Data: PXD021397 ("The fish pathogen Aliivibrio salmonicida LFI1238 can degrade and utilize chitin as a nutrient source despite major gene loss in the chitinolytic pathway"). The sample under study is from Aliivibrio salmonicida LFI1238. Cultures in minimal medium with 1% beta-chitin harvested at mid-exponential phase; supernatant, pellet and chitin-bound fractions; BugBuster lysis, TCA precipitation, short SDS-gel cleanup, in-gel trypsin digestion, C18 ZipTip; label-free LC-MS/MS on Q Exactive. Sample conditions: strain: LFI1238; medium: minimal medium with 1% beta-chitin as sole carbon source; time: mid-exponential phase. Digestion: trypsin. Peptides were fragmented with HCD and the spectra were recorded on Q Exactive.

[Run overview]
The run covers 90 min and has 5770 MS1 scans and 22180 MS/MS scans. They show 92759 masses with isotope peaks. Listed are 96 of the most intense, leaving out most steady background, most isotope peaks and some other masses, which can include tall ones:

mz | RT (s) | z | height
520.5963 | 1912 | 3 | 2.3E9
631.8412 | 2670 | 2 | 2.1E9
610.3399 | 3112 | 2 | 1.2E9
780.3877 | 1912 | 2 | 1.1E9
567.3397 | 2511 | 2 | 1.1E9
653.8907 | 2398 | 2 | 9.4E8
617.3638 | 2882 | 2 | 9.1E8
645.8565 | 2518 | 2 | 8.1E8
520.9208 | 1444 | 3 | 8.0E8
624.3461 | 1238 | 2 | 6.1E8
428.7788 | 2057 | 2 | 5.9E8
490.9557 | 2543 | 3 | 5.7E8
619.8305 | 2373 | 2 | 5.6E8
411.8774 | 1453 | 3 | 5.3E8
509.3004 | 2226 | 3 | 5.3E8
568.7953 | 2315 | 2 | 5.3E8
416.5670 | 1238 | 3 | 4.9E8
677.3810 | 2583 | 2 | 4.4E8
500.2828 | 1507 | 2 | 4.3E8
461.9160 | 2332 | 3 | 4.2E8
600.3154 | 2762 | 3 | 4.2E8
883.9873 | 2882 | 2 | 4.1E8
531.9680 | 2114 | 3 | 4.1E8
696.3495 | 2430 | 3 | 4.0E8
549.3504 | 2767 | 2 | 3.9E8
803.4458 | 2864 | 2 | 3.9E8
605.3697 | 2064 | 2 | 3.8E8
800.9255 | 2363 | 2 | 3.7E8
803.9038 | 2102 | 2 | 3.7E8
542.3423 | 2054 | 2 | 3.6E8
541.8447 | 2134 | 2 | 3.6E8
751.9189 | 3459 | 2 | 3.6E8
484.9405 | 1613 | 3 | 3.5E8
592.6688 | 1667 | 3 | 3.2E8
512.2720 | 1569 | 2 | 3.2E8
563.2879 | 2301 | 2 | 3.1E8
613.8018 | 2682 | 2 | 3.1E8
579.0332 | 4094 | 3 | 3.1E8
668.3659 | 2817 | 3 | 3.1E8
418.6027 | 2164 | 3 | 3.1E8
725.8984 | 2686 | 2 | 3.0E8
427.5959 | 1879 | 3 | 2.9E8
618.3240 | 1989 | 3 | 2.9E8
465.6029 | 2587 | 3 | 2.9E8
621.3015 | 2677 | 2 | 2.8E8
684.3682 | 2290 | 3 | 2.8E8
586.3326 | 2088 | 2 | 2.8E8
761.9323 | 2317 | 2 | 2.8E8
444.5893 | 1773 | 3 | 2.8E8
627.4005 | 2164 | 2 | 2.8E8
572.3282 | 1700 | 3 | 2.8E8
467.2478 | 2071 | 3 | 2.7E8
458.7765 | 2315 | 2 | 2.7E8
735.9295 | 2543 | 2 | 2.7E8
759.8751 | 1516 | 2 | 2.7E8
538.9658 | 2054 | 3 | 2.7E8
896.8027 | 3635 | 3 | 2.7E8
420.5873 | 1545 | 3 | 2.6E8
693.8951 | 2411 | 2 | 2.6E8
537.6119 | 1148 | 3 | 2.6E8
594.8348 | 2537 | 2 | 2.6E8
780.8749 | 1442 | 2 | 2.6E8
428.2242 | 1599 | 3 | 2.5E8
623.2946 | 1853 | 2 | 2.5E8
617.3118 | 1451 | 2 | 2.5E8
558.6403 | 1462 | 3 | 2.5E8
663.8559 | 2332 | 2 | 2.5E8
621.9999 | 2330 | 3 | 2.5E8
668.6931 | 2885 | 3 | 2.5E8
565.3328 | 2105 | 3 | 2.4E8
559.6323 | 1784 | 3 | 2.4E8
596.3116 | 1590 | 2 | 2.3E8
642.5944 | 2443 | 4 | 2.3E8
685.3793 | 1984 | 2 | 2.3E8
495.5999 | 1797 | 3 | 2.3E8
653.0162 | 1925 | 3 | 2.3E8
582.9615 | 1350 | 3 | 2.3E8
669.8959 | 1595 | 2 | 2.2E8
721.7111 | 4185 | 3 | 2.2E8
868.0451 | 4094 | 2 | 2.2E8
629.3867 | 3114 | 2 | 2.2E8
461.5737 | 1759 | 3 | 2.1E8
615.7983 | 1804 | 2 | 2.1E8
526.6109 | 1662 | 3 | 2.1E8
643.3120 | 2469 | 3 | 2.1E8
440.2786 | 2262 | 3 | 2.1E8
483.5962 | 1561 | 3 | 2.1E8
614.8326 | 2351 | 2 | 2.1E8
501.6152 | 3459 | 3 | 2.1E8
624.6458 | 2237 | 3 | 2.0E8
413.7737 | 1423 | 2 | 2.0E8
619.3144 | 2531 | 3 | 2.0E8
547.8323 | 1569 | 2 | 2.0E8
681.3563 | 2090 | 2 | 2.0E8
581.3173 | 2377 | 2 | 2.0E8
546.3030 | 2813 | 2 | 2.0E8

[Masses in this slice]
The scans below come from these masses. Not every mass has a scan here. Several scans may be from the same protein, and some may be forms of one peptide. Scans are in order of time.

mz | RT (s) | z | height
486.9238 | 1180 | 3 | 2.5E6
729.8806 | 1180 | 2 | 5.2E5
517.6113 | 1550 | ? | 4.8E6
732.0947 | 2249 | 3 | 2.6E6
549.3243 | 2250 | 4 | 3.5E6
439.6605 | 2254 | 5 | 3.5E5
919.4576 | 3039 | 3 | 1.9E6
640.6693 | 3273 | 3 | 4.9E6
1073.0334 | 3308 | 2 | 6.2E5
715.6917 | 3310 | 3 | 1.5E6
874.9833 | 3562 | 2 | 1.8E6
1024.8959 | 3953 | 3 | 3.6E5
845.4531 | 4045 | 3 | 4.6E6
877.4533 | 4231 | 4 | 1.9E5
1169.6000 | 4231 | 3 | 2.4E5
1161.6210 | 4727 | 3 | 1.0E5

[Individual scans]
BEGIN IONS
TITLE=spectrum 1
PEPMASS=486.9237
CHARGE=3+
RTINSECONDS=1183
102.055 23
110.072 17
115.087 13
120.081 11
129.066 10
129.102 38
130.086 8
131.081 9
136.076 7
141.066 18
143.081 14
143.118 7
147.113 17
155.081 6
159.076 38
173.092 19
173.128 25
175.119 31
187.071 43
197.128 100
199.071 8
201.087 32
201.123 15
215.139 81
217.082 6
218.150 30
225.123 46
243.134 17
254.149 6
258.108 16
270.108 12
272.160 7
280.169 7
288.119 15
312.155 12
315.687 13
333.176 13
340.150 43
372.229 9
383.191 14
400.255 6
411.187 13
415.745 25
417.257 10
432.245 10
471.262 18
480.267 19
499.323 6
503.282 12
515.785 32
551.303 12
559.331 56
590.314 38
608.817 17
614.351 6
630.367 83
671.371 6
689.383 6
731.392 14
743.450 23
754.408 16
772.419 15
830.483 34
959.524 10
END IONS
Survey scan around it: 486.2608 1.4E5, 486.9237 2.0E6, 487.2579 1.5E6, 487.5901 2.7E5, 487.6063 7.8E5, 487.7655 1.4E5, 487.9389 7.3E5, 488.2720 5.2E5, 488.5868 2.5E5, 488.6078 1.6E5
Ions assigned: y1 = 175.119; y3 = 417.257; y5 = 559.331; y5^2+ = 280.169; y6 = 630.367; y6^2+ = 315.687; y7 = 743.450; y7^2+ = 372.229; y8 = 830.483; y8^2+ = 415.745; y9 = 959.524; y9^2+ = 480.267; y10^2+ = 515.785; y11^2+ = 551.303; y12^2+ = 608.817; b2 = 243.134; b2-H2O = 225.123; b3-H2O = 340.150; b4-H2O = 411.187; a1 = 102.055; a2 = 215.139; AA-CO internal = 115.087; AA internal = 143.081; DA-CO internal = 159.076; AE-CO internal = 173.092; SL-CO internal = 173.128; DA internal = 187.071; ES-H2O internal = 199.071; AE internal = 201.087; SL internal = 201.123; ES internal = 217.082; SLA-H2O internal = 254.149; DAA internal = 258.108; AES-H2O internal = 270.108; SLA internal = 272.160; AES internal = 288.119
Best candidate: ELDAAESLAAANKR, probability 99%

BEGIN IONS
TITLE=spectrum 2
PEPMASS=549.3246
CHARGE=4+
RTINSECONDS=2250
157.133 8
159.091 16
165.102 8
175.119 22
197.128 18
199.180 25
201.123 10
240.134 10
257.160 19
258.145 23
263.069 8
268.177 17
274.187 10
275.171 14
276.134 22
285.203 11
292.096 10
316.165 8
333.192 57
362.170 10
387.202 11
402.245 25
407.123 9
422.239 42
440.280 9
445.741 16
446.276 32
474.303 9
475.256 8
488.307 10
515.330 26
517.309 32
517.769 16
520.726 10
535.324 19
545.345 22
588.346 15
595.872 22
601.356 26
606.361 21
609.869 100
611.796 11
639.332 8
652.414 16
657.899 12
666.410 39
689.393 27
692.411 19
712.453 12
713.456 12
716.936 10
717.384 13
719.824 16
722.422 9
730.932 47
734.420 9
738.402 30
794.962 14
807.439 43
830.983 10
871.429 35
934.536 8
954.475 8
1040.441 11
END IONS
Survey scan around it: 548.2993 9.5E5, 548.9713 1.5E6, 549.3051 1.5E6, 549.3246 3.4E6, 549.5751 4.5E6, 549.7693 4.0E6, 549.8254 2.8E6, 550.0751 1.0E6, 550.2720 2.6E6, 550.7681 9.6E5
Ions assigned: y2 = 275.171; y3 = 422.239; y4 = 535.324; y5 = 606.361; y6 = 734.420; y17^3+ = 689.393; b2 = 285.203; b7^2+ = 440.280; b9^2+ = 545.345; b10^2+ = 609.869; b11^2+ = 666.410; b12^2+ = 730.932; b13^2+ = 794.962; y2-H2O = 257.160; y2-NH3 = 258.145; y4-H2O = 517.309; b2-NH3 = 268.177; b8-NH3^2+ = 488.307; b10-NH3^2+ = 601.356; b11-NH3^2+ = 657.899; b12-NH3^2+ = 722.422
Best candidate: KRPLIDRLPELEQAIFQK, probability 99%

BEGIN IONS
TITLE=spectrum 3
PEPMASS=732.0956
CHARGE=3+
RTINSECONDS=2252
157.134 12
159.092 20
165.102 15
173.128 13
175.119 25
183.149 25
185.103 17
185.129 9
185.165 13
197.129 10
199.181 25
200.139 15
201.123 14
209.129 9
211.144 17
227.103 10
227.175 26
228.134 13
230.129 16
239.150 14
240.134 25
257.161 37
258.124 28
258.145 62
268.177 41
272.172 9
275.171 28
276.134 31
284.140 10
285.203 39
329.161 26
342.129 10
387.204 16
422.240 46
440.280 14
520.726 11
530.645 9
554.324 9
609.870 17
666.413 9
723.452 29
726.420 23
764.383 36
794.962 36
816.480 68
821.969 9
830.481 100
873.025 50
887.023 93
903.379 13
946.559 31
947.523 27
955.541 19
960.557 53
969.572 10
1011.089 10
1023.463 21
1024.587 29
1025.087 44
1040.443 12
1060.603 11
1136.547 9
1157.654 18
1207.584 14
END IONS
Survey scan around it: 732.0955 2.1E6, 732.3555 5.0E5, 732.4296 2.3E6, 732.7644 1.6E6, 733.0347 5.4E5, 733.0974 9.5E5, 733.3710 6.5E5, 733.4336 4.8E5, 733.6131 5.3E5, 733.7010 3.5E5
Same neutral mass as scan 2, in a different charge state and at about the same time. Recurring here: that scan's b2, b7^2+, b10^2+, b11^2+, b13^2+, y2 and y3.
Ions assigned: y2 = 275.171; y3 = 422.240; y16^2+ = 955.541; b2 = 285.203; b6 = 723.452; b7^2+ = 440.280; b10^2+ = 609.870; b11^2+ = 666.413; b13^2+ = 794.962; b14^2+ = 830.481; b15^2+ = 887.023; b16^2+ = 960.557; b17^2+ = 1024.587; y2-H2O = 257.161; y2-NH3 = 258.145; y17-NH3^2+ = 1025.087; b2-NH3 = 268.177; b14-NH3^2+ = 821.969; precursor-NH3^3+ = 726.420; AI-CO internal = 157.134; PL-CO internal = 183.149; AI internal = 185.129; LI-CO internal = 199.181; PL internal = 211.144; PE internal = 227.103; LI internal = 227.175; FQ internal = 276.134
Best candidate: KRPLIDRLPELEQAIFQK, probability 99%
Likely also present: SGETHYIDHPLMGMIIQVR/3 at m/z 733.03, with y1 = 175.119; y7 = 816.480; b8 = 903.379; y8 = 947.523; b9 = 1040.443; y9 = 1060.603; y10 = 1157.654

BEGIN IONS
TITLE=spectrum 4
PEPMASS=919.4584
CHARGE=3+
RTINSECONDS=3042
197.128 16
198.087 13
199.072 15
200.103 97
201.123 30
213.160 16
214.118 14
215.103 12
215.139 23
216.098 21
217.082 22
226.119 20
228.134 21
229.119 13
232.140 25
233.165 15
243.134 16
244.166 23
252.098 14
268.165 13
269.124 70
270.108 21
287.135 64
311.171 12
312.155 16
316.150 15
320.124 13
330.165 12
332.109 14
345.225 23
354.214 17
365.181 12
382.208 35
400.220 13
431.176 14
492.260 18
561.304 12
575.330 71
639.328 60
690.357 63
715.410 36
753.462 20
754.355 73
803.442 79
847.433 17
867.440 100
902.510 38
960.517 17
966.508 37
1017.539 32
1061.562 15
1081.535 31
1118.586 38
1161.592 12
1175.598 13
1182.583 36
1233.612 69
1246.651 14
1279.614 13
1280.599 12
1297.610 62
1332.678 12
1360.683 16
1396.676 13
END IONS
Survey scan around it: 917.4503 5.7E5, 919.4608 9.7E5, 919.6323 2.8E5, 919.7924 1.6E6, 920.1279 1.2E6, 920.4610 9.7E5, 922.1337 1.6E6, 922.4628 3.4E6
Ions assigned: y2 = 232.140; y3 = 345.225; y4 = 492.260; y5 = 639.328; y6 = 754.355; y7 = 867.440; y8 = 966.508; y9 = 1081.535; y10 = 1182.583; y11 = 1297.610; y12 = 1396.676; b2 = 200.103; b3 = 287.135; b4 = 400.220; b8 = 847.433; b9 = 960.517; b10 = 1061.562; b11 = 1175.598; b12 = 1246.651; b13 = 1360.683; y5-CH4SO = 575.330; y6-CH4SO = 690.357; y7-CH4SO = 803.442; y8-CH4SO = 902.510; y9-CH4SO = 1017.539; y10-CH4SO = 1118.586; y11-CH4SO = 1233.612; y12-CH4SO = 1332.678; b3-H2O = 269.124; b3-NH3 = 270.108; b4-H2O = 382.208; LT-H2O internal = 197.128; QS-H2O internal = 198.087; DT-H2O internal = 199.072; SL internal = 201.123; VI internal = 213.160; NV internal = 214.118; VD internal = 215.103; LT internal = 215.139; QS internal = 216.098; DT internal = 217.082; ID internal = 229.119; VDT internal = 316.150; FGD internal = 320.124; DTD internal = 332.109; VDTD internal = 431.176
Best candidate: AQSLFGDKLTNANVDTDVIDFM(+15.99)LGR, probability 99%

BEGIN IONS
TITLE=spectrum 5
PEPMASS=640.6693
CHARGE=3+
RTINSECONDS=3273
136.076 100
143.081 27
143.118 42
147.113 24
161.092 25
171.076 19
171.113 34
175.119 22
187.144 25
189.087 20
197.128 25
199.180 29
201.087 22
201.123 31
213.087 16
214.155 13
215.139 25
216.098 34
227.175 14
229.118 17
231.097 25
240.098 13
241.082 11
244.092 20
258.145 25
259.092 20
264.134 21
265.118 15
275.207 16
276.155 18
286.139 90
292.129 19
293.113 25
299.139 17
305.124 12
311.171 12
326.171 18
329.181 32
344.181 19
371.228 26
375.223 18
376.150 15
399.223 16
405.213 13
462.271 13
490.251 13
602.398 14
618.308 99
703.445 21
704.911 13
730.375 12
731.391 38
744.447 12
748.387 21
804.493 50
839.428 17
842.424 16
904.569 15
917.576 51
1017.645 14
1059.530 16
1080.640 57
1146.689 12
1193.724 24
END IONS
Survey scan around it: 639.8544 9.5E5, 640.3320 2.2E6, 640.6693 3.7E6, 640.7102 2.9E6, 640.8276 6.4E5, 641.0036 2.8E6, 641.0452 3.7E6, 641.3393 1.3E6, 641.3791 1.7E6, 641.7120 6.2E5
Ions assigned: y1 = 147.113; y2 = 276.155; y3 = 375.223; y4 = 490.251; y6 = 618.308; y7 = 731.391; y10 = 1059.530; b2 = 215.139; b3 = 344.181; b7 = 748.387; y2-H2O = 258.145; y8-NH3 = 842.424; b2-H2O = 197.128; b3-H2O = 326.171; b7-H2O = 730.375; a2 = 187.144; GAD internal = 244.092; AGY internal = 292.129; LAGY internal = 405.213; imm. Y = 136.076
Best candidate: ITELAGYIAEQIGADVEK, probability 99%
Likely also present: LGDILSQLYLTTSVLKR/3 at m/z 640.71, with b2 = 171.113; y1 = 175.119; b3 = 286.139; b4 = 399.223; y5 = 602.398; y6 = 703.445; y7 = 804.493; y8 = 917.576; y9 = 1080.640; y10 = 1193.724

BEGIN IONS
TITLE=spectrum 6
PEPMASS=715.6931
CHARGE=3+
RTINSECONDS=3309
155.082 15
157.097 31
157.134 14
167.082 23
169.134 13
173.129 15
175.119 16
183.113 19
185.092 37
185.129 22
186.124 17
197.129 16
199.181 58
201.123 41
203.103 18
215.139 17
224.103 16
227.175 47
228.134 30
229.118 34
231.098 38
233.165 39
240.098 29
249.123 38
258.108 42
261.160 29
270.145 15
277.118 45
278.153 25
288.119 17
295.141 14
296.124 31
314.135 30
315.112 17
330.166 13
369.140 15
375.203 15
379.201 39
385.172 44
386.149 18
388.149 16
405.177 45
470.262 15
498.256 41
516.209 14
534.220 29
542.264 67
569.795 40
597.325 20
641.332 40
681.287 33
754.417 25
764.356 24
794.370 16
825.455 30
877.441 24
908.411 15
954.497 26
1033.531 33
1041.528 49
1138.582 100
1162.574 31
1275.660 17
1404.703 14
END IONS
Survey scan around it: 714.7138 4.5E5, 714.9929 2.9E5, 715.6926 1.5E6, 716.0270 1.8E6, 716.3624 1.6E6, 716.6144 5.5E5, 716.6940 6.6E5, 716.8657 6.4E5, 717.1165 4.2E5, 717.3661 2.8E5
Ions assigned: y2 = 278.153; y3 = 379.201; y4 = 542.264; y5 = 641.332; y6 = 754.417; y7 = 825.455; y8 = 954.497; y9 = 1041.528; y10 = 1138.582; y10^2+ = 569.795; b2 = 277.118; b3 = 405.177; b4 = 534.220; b5 = 681.287; b6 = 794.370; b7 = 908.411; b3-NH3 = 388.149; b4-H2O = 516.209; a2 = 249.123; SEA internal = 288.119; PSE-H2O internal = 296.124; PSE internal = 314.135; FLN internal = 375.203; PSEA internal = 385.172; PSEAL internal = 498.256; PSEALV internal = 597.325
Best candidate: FEQEFLNVPSEALVYTMK, probability 99%

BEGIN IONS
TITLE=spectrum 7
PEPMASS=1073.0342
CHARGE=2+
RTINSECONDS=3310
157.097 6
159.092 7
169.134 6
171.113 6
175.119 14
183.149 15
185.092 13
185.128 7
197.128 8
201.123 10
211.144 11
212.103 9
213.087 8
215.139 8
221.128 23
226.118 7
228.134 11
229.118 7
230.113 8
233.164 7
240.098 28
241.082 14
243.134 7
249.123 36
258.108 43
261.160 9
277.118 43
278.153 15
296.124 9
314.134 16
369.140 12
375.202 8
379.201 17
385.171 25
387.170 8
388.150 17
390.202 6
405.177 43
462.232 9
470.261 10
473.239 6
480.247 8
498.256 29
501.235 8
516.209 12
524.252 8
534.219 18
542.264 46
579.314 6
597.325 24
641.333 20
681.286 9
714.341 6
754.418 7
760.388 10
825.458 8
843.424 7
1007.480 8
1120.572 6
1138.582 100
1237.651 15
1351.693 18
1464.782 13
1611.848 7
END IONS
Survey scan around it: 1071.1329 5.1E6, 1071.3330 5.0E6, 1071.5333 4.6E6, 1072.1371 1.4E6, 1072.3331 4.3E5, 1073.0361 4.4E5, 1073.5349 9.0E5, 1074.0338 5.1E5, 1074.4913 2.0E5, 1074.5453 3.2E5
Same neutral mass as scan 6, in a different charge state and at about the same time. Recurring here: that scan's b5, y2, y3, y4, y5, y6, y7 and y10.
Ions assigned: y2 = 278.153; y3 = 379.201; y4 = 542.264; y5 = 641.333; y6 = 754.418; y7 = 825.458; y10 = 1138.582; y11 = 1237.651; y12 = 1351.693; y13 = 1464.782; y14 = 1611.848; b2 = 277.118; b3 = 405.177; b4 = 534.219; b5 = 681.286; b8 = 1007.480; y4-H2O = 524.252; y10-H2O = 1120.572; b3-H2O = 387.170; b3-NH3 = 388.150; b4-H2O = 516.209; a2 = 249.123; PS-CO internal = 157.097; VP-CO internal = 169.134; PS internal = 185.092; AL internal = 185.128; VP internal = 197.128; LN internal = 228.134; EQ-CO internal = 230.113; FL-CO internal = 233.164; EQ-H2O internal = 240.098; EQ internal = 258.108; FL internal = 261.160; PSE-H2O internal = 296.124; PSE internal = 314.134; FLN internal = 375.202; PSEA internal = 385.171; EFL internal = 390.202; PSEAL internal = 498.256; PSEALV internal = 597.325
Best candidate: FEQEFLNVPSEALVYTMK, probability 99%

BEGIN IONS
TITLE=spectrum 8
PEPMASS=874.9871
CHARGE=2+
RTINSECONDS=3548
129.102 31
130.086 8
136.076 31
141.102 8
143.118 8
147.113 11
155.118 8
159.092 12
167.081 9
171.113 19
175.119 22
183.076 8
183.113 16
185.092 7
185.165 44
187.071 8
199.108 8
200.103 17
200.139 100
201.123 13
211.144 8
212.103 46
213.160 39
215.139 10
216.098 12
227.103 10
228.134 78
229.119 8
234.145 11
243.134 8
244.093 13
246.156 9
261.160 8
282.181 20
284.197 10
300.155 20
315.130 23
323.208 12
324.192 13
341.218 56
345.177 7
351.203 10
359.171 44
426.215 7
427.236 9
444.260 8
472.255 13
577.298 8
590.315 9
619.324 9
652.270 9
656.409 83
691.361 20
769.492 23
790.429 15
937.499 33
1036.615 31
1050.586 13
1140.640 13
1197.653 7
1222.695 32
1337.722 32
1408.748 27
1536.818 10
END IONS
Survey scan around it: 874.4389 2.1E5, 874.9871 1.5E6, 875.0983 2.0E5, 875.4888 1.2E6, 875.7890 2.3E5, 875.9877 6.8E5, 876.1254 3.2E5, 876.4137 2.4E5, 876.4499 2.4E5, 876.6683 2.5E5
Ions assigned: y1 = 147.113; y2 = 234.145; y5 = 590.315; y6 = 691.361; y7 = 790.429; y8 = 937.499; y9 = 1050.586; y10 = 1197.653; y12 = 1408.748; b2 = 228.134; b3 = 341.218; y1-H2O = 129.102; y1-NH3 = 130.086; y3-H2O = 345.177; b3-H2O = 323.208; b3-NH3 = 324.192; a2 = 200.139; PNF internal = 359.171; LPNF internal = 472.255; PNFIF internal = 619.324
Best candidate: NLLPNFIFVTNIESK, probability 99%

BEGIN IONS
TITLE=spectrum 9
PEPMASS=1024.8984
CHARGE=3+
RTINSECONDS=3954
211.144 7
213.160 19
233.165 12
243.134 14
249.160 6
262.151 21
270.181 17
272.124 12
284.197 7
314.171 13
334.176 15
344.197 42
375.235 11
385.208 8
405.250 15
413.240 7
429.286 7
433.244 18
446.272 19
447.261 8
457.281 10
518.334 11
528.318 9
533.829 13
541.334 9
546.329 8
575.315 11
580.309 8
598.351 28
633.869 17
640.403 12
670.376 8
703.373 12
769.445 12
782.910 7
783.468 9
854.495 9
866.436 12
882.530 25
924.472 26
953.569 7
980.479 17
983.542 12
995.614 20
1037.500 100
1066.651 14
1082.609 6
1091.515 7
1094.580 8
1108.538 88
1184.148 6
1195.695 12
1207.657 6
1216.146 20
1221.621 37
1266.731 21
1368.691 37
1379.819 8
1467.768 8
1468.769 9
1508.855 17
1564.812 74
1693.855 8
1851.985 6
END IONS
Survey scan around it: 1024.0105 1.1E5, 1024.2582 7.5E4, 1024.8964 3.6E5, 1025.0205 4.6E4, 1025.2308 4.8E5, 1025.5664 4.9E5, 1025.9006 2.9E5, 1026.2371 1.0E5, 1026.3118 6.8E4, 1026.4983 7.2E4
Ions assigned: y2 = 262.151; y3 = 375.235; y4 = 446.272; y5 = 575.315; y6 = 703.373; y7 = 866.436; y8 = 980.479; y9 = 1037.500; y10 = 1108.538; y11 = 1221.621; y12 = 1368.691; y13 = 1467.768; y14 = 1564.812; y14^2+ = 782.910; y15 = 1693.855; b2 = 213.160; b3 = 284.197; b4 = 413.240; b5 = 541.334; b6 = 640.403; b7 = 769.445; b8 = 882.530; b9 = 995.614; b10 = 1066.651; b10^2+ = 533.829; b11 = 1195.695; b11^2+ = 598.351; b12 = 1266.731; b12^2+ = 633.869; b13 = 1379.819; b14 = 1508.855; y10-NH3 = 1091.515; EI internal = 243.134; AEA internal = 272.124; LAE internal = 314.171; PVF internal = 344.197; LAEA internal = 385.208; PVFI internal = 457.281; PVFIA internal = 528.318; y13 13C = 1468.769
Best candidate: VLAEKVEILAEALEPVFIAGNYQEALSR, probability 90%

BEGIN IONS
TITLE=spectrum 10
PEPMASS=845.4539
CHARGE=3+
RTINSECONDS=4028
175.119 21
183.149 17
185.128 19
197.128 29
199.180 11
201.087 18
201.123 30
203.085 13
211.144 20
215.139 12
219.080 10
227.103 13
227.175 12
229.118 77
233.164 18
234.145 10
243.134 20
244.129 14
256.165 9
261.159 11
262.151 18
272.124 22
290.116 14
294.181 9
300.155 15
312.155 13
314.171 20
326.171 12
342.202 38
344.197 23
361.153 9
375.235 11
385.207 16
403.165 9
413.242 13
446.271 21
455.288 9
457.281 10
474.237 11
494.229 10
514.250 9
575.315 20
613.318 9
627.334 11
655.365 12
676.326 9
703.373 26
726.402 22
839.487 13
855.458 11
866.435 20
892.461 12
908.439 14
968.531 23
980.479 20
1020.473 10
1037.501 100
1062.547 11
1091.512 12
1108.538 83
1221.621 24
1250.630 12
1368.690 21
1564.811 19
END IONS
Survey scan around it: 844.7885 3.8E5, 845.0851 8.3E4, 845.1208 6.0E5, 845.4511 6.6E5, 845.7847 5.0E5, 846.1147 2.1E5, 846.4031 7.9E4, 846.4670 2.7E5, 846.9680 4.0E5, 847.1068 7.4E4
Ions assigned: y1 = 175.119; y2 = 262.151; y3 = 375.235; y4 = 446.271; y5 = 575.315; y6 = 703.373; y7 = 866.435; y8 = 980.479; y9 = 1037.501; y10 = 1108.538; y11 = 1221.621; y12 = 1368.690; y14 = 1564.811; b2 = 229.118; b3 = 342.202; b4 = 455.288; b6 = 655.365; b7 = 726.402; b8 = 839.487; b9 = 968.531; y9-NH3 = 1020.473; y10-NH3 = 1091.512; a2 = 201.123; LA internal = 185.128; PV internal = 197.128; IL-CO internal = 199.180; AE internal = 201.087; EI-CO internal = 215.139; EP internal = 227.103; IL internal = 227.175; FI-CO internal = 233.164; EI internal = 243.134; FI internal = 261.159; AEA internal = 272.124; LAE internal = 314.171; EPV internal = 326.171; PVF internal = 344.197; LAEA internal = 385.207; PVFI internal = 457.281
Best candidate: VEILAEALEPVFIAGNYQEALSR selected as M+2, probability 99%

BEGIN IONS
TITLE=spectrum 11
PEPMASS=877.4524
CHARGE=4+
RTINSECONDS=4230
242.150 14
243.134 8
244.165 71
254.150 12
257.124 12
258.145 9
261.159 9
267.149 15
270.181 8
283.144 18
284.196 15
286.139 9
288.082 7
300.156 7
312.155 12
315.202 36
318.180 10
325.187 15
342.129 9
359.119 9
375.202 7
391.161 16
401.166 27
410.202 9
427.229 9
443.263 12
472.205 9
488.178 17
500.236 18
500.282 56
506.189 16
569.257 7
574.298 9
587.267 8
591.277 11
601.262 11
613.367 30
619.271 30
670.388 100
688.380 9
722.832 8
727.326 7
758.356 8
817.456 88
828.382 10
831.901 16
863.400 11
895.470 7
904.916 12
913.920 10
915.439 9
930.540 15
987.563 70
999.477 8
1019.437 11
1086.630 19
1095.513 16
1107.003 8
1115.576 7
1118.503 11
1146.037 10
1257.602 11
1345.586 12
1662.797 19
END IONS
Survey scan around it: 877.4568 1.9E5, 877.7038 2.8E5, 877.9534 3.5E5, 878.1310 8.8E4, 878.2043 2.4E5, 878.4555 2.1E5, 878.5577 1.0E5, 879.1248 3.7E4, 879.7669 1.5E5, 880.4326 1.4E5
Ions assigned: y2 = 244.165; y3 = 315.202; y4 = 443.263; y5 = 500.282; y6 = 613.367; y7 = 670.388; y8 = 817.456; y9 = 930.540; y10 = 987.563; y11 = 1086.630; b4 = 391.161; b5 = 506.189; b6 = 619.271; b10 = 1019.437; b11 = 1118.503; b5-H2O = 488.178; b6-H2O = 601.262; b14-H2O = 1345.586; a6 = 591.277; GQA internal = 257.124; VSA internal = 258.145; IF internal = 261.159; LVG internal = 270.181; PST internal = 286.139; GDD internal = 288.082; GIF internal = 318.180; AGDD internal = 359.119; GIFG internal = 375.202; GDDL internal = 401.166; PSTDV internal = 500.236; PSTDVS internal = 587.267
Best candidate: FAGDDLPSTDVSASVAMADKLDTLVGIFGIGQAPK, probability 90%

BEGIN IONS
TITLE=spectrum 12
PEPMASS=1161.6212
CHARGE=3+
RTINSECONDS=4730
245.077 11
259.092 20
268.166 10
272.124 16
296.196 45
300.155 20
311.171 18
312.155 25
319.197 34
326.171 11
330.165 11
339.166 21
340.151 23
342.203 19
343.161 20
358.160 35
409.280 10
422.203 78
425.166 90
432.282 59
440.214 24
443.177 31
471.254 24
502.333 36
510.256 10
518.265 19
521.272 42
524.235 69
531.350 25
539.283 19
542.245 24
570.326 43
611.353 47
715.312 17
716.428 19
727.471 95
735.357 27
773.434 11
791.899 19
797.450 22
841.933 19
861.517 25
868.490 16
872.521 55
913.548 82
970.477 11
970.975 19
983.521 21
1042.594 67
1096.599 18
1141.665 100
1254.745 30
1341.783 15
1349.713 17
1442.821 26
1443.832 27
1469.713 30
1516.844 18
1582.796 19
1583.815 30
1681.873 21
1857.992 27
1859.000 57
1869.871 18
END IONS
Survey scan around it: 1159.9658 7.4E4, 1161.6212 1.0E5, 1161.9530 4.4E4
Ions assigned: y3 = 319.197; y4 = 432.282; y5 = 531.350; y7 = 727.471; y8 = 913.548; y9 = 1042.594; y10 = 1141.665; y11 = 1254.745; y12 = 1341.783; y13 = 1442.821; b5 = 471.254; b6 = 570.326; b9 = 797.450; b10 = 868.490; b11 = 983.521; b12 = 1096.599; b15 = 1469.713; b15^2+ = 735.357; b16 = 1582.796; b16^2+ = 791.899; b17 = 1681.873; b19^2+ = 970.477; ED internal = 245.077; EE internal = 259.092; AAE internal = 272.124; PVV internal = 296.196; EAV internal = 300.155; EVT-H2O internal = 312.155; EVT internal = 330.165; DLE-H2O internal = 340.151; ELV internal = 342.203; AAEA internal = 343.161; DLE internal = 358.160; PVVL internal = 409.280; b19^2+ 13C = 970.975; y13 13C = 1443.832
Best candidate: KAAEAVGGIADLEDELVEEVTSLVEWPVVLTAK selected as M+2, probability 99%

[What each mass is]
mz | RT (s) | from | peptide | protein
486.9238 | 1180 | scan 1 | ELDAAESLAAANKR | glyS
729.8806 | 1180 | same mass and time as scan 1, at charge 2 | ELDAAESLAAANKR | glyS
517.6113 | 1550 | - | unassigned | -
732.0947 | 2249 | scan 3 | KRPLIDRLPELEQAIFQK | glyS
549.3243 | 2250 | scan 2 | KRPLIDRLPELEQAIFQK | glyS
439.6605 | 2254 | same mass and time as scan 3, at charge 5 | KRPLIDRLPELEQAIFQK | glyS
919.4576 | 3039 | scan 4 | AQSLFGDKLTNANVDTDVIDFM(+15.99)LGR | glyS
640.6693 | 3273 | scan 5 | ITELAGYIAEQIGADVEK | glyS
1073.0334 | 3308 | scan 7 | FEQEFLNVPSEALVYTMK | glyS
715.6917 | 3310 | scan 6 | FEQEFLNVPSEALVYTMK | glyS
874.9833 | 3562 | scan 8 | NLLPNFIFVTNIESK | glyS
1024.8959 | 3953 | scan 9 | VLAEKVEILAEALEPVFIAGNYQEALSR | glyS
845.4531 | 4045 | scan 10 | VEILAEALEPVFIAGNYQEALSR selected as M+2 | glyS
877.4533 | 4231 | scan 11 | FAGDDLPSTDVSASVAMADKLDTLVGIFGIGQAPK | glyS
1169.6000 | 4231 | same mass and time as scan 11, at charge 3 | FAGDDLPSTDVSASVAMADKLDTLVGIFGIGQAPK | glyS
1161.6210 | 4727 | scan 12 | KAAEAVGGIADLEDELVEEVTSLVEWPVVLTAK selected as M+2 | glyS

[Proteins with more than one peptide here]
- Scans 1, 2, 3, 4, 5, 6, 7, 8, 9, 10, 11 and 12: 10 peptides of Glycine--tRNA ligase beta subunit (glyS, B6EGT3). These scans cover residues 231-281, 295-309, 338-355, 367-384, 437-471, 505-529, 570-583 and 611-638 of its 688 residues.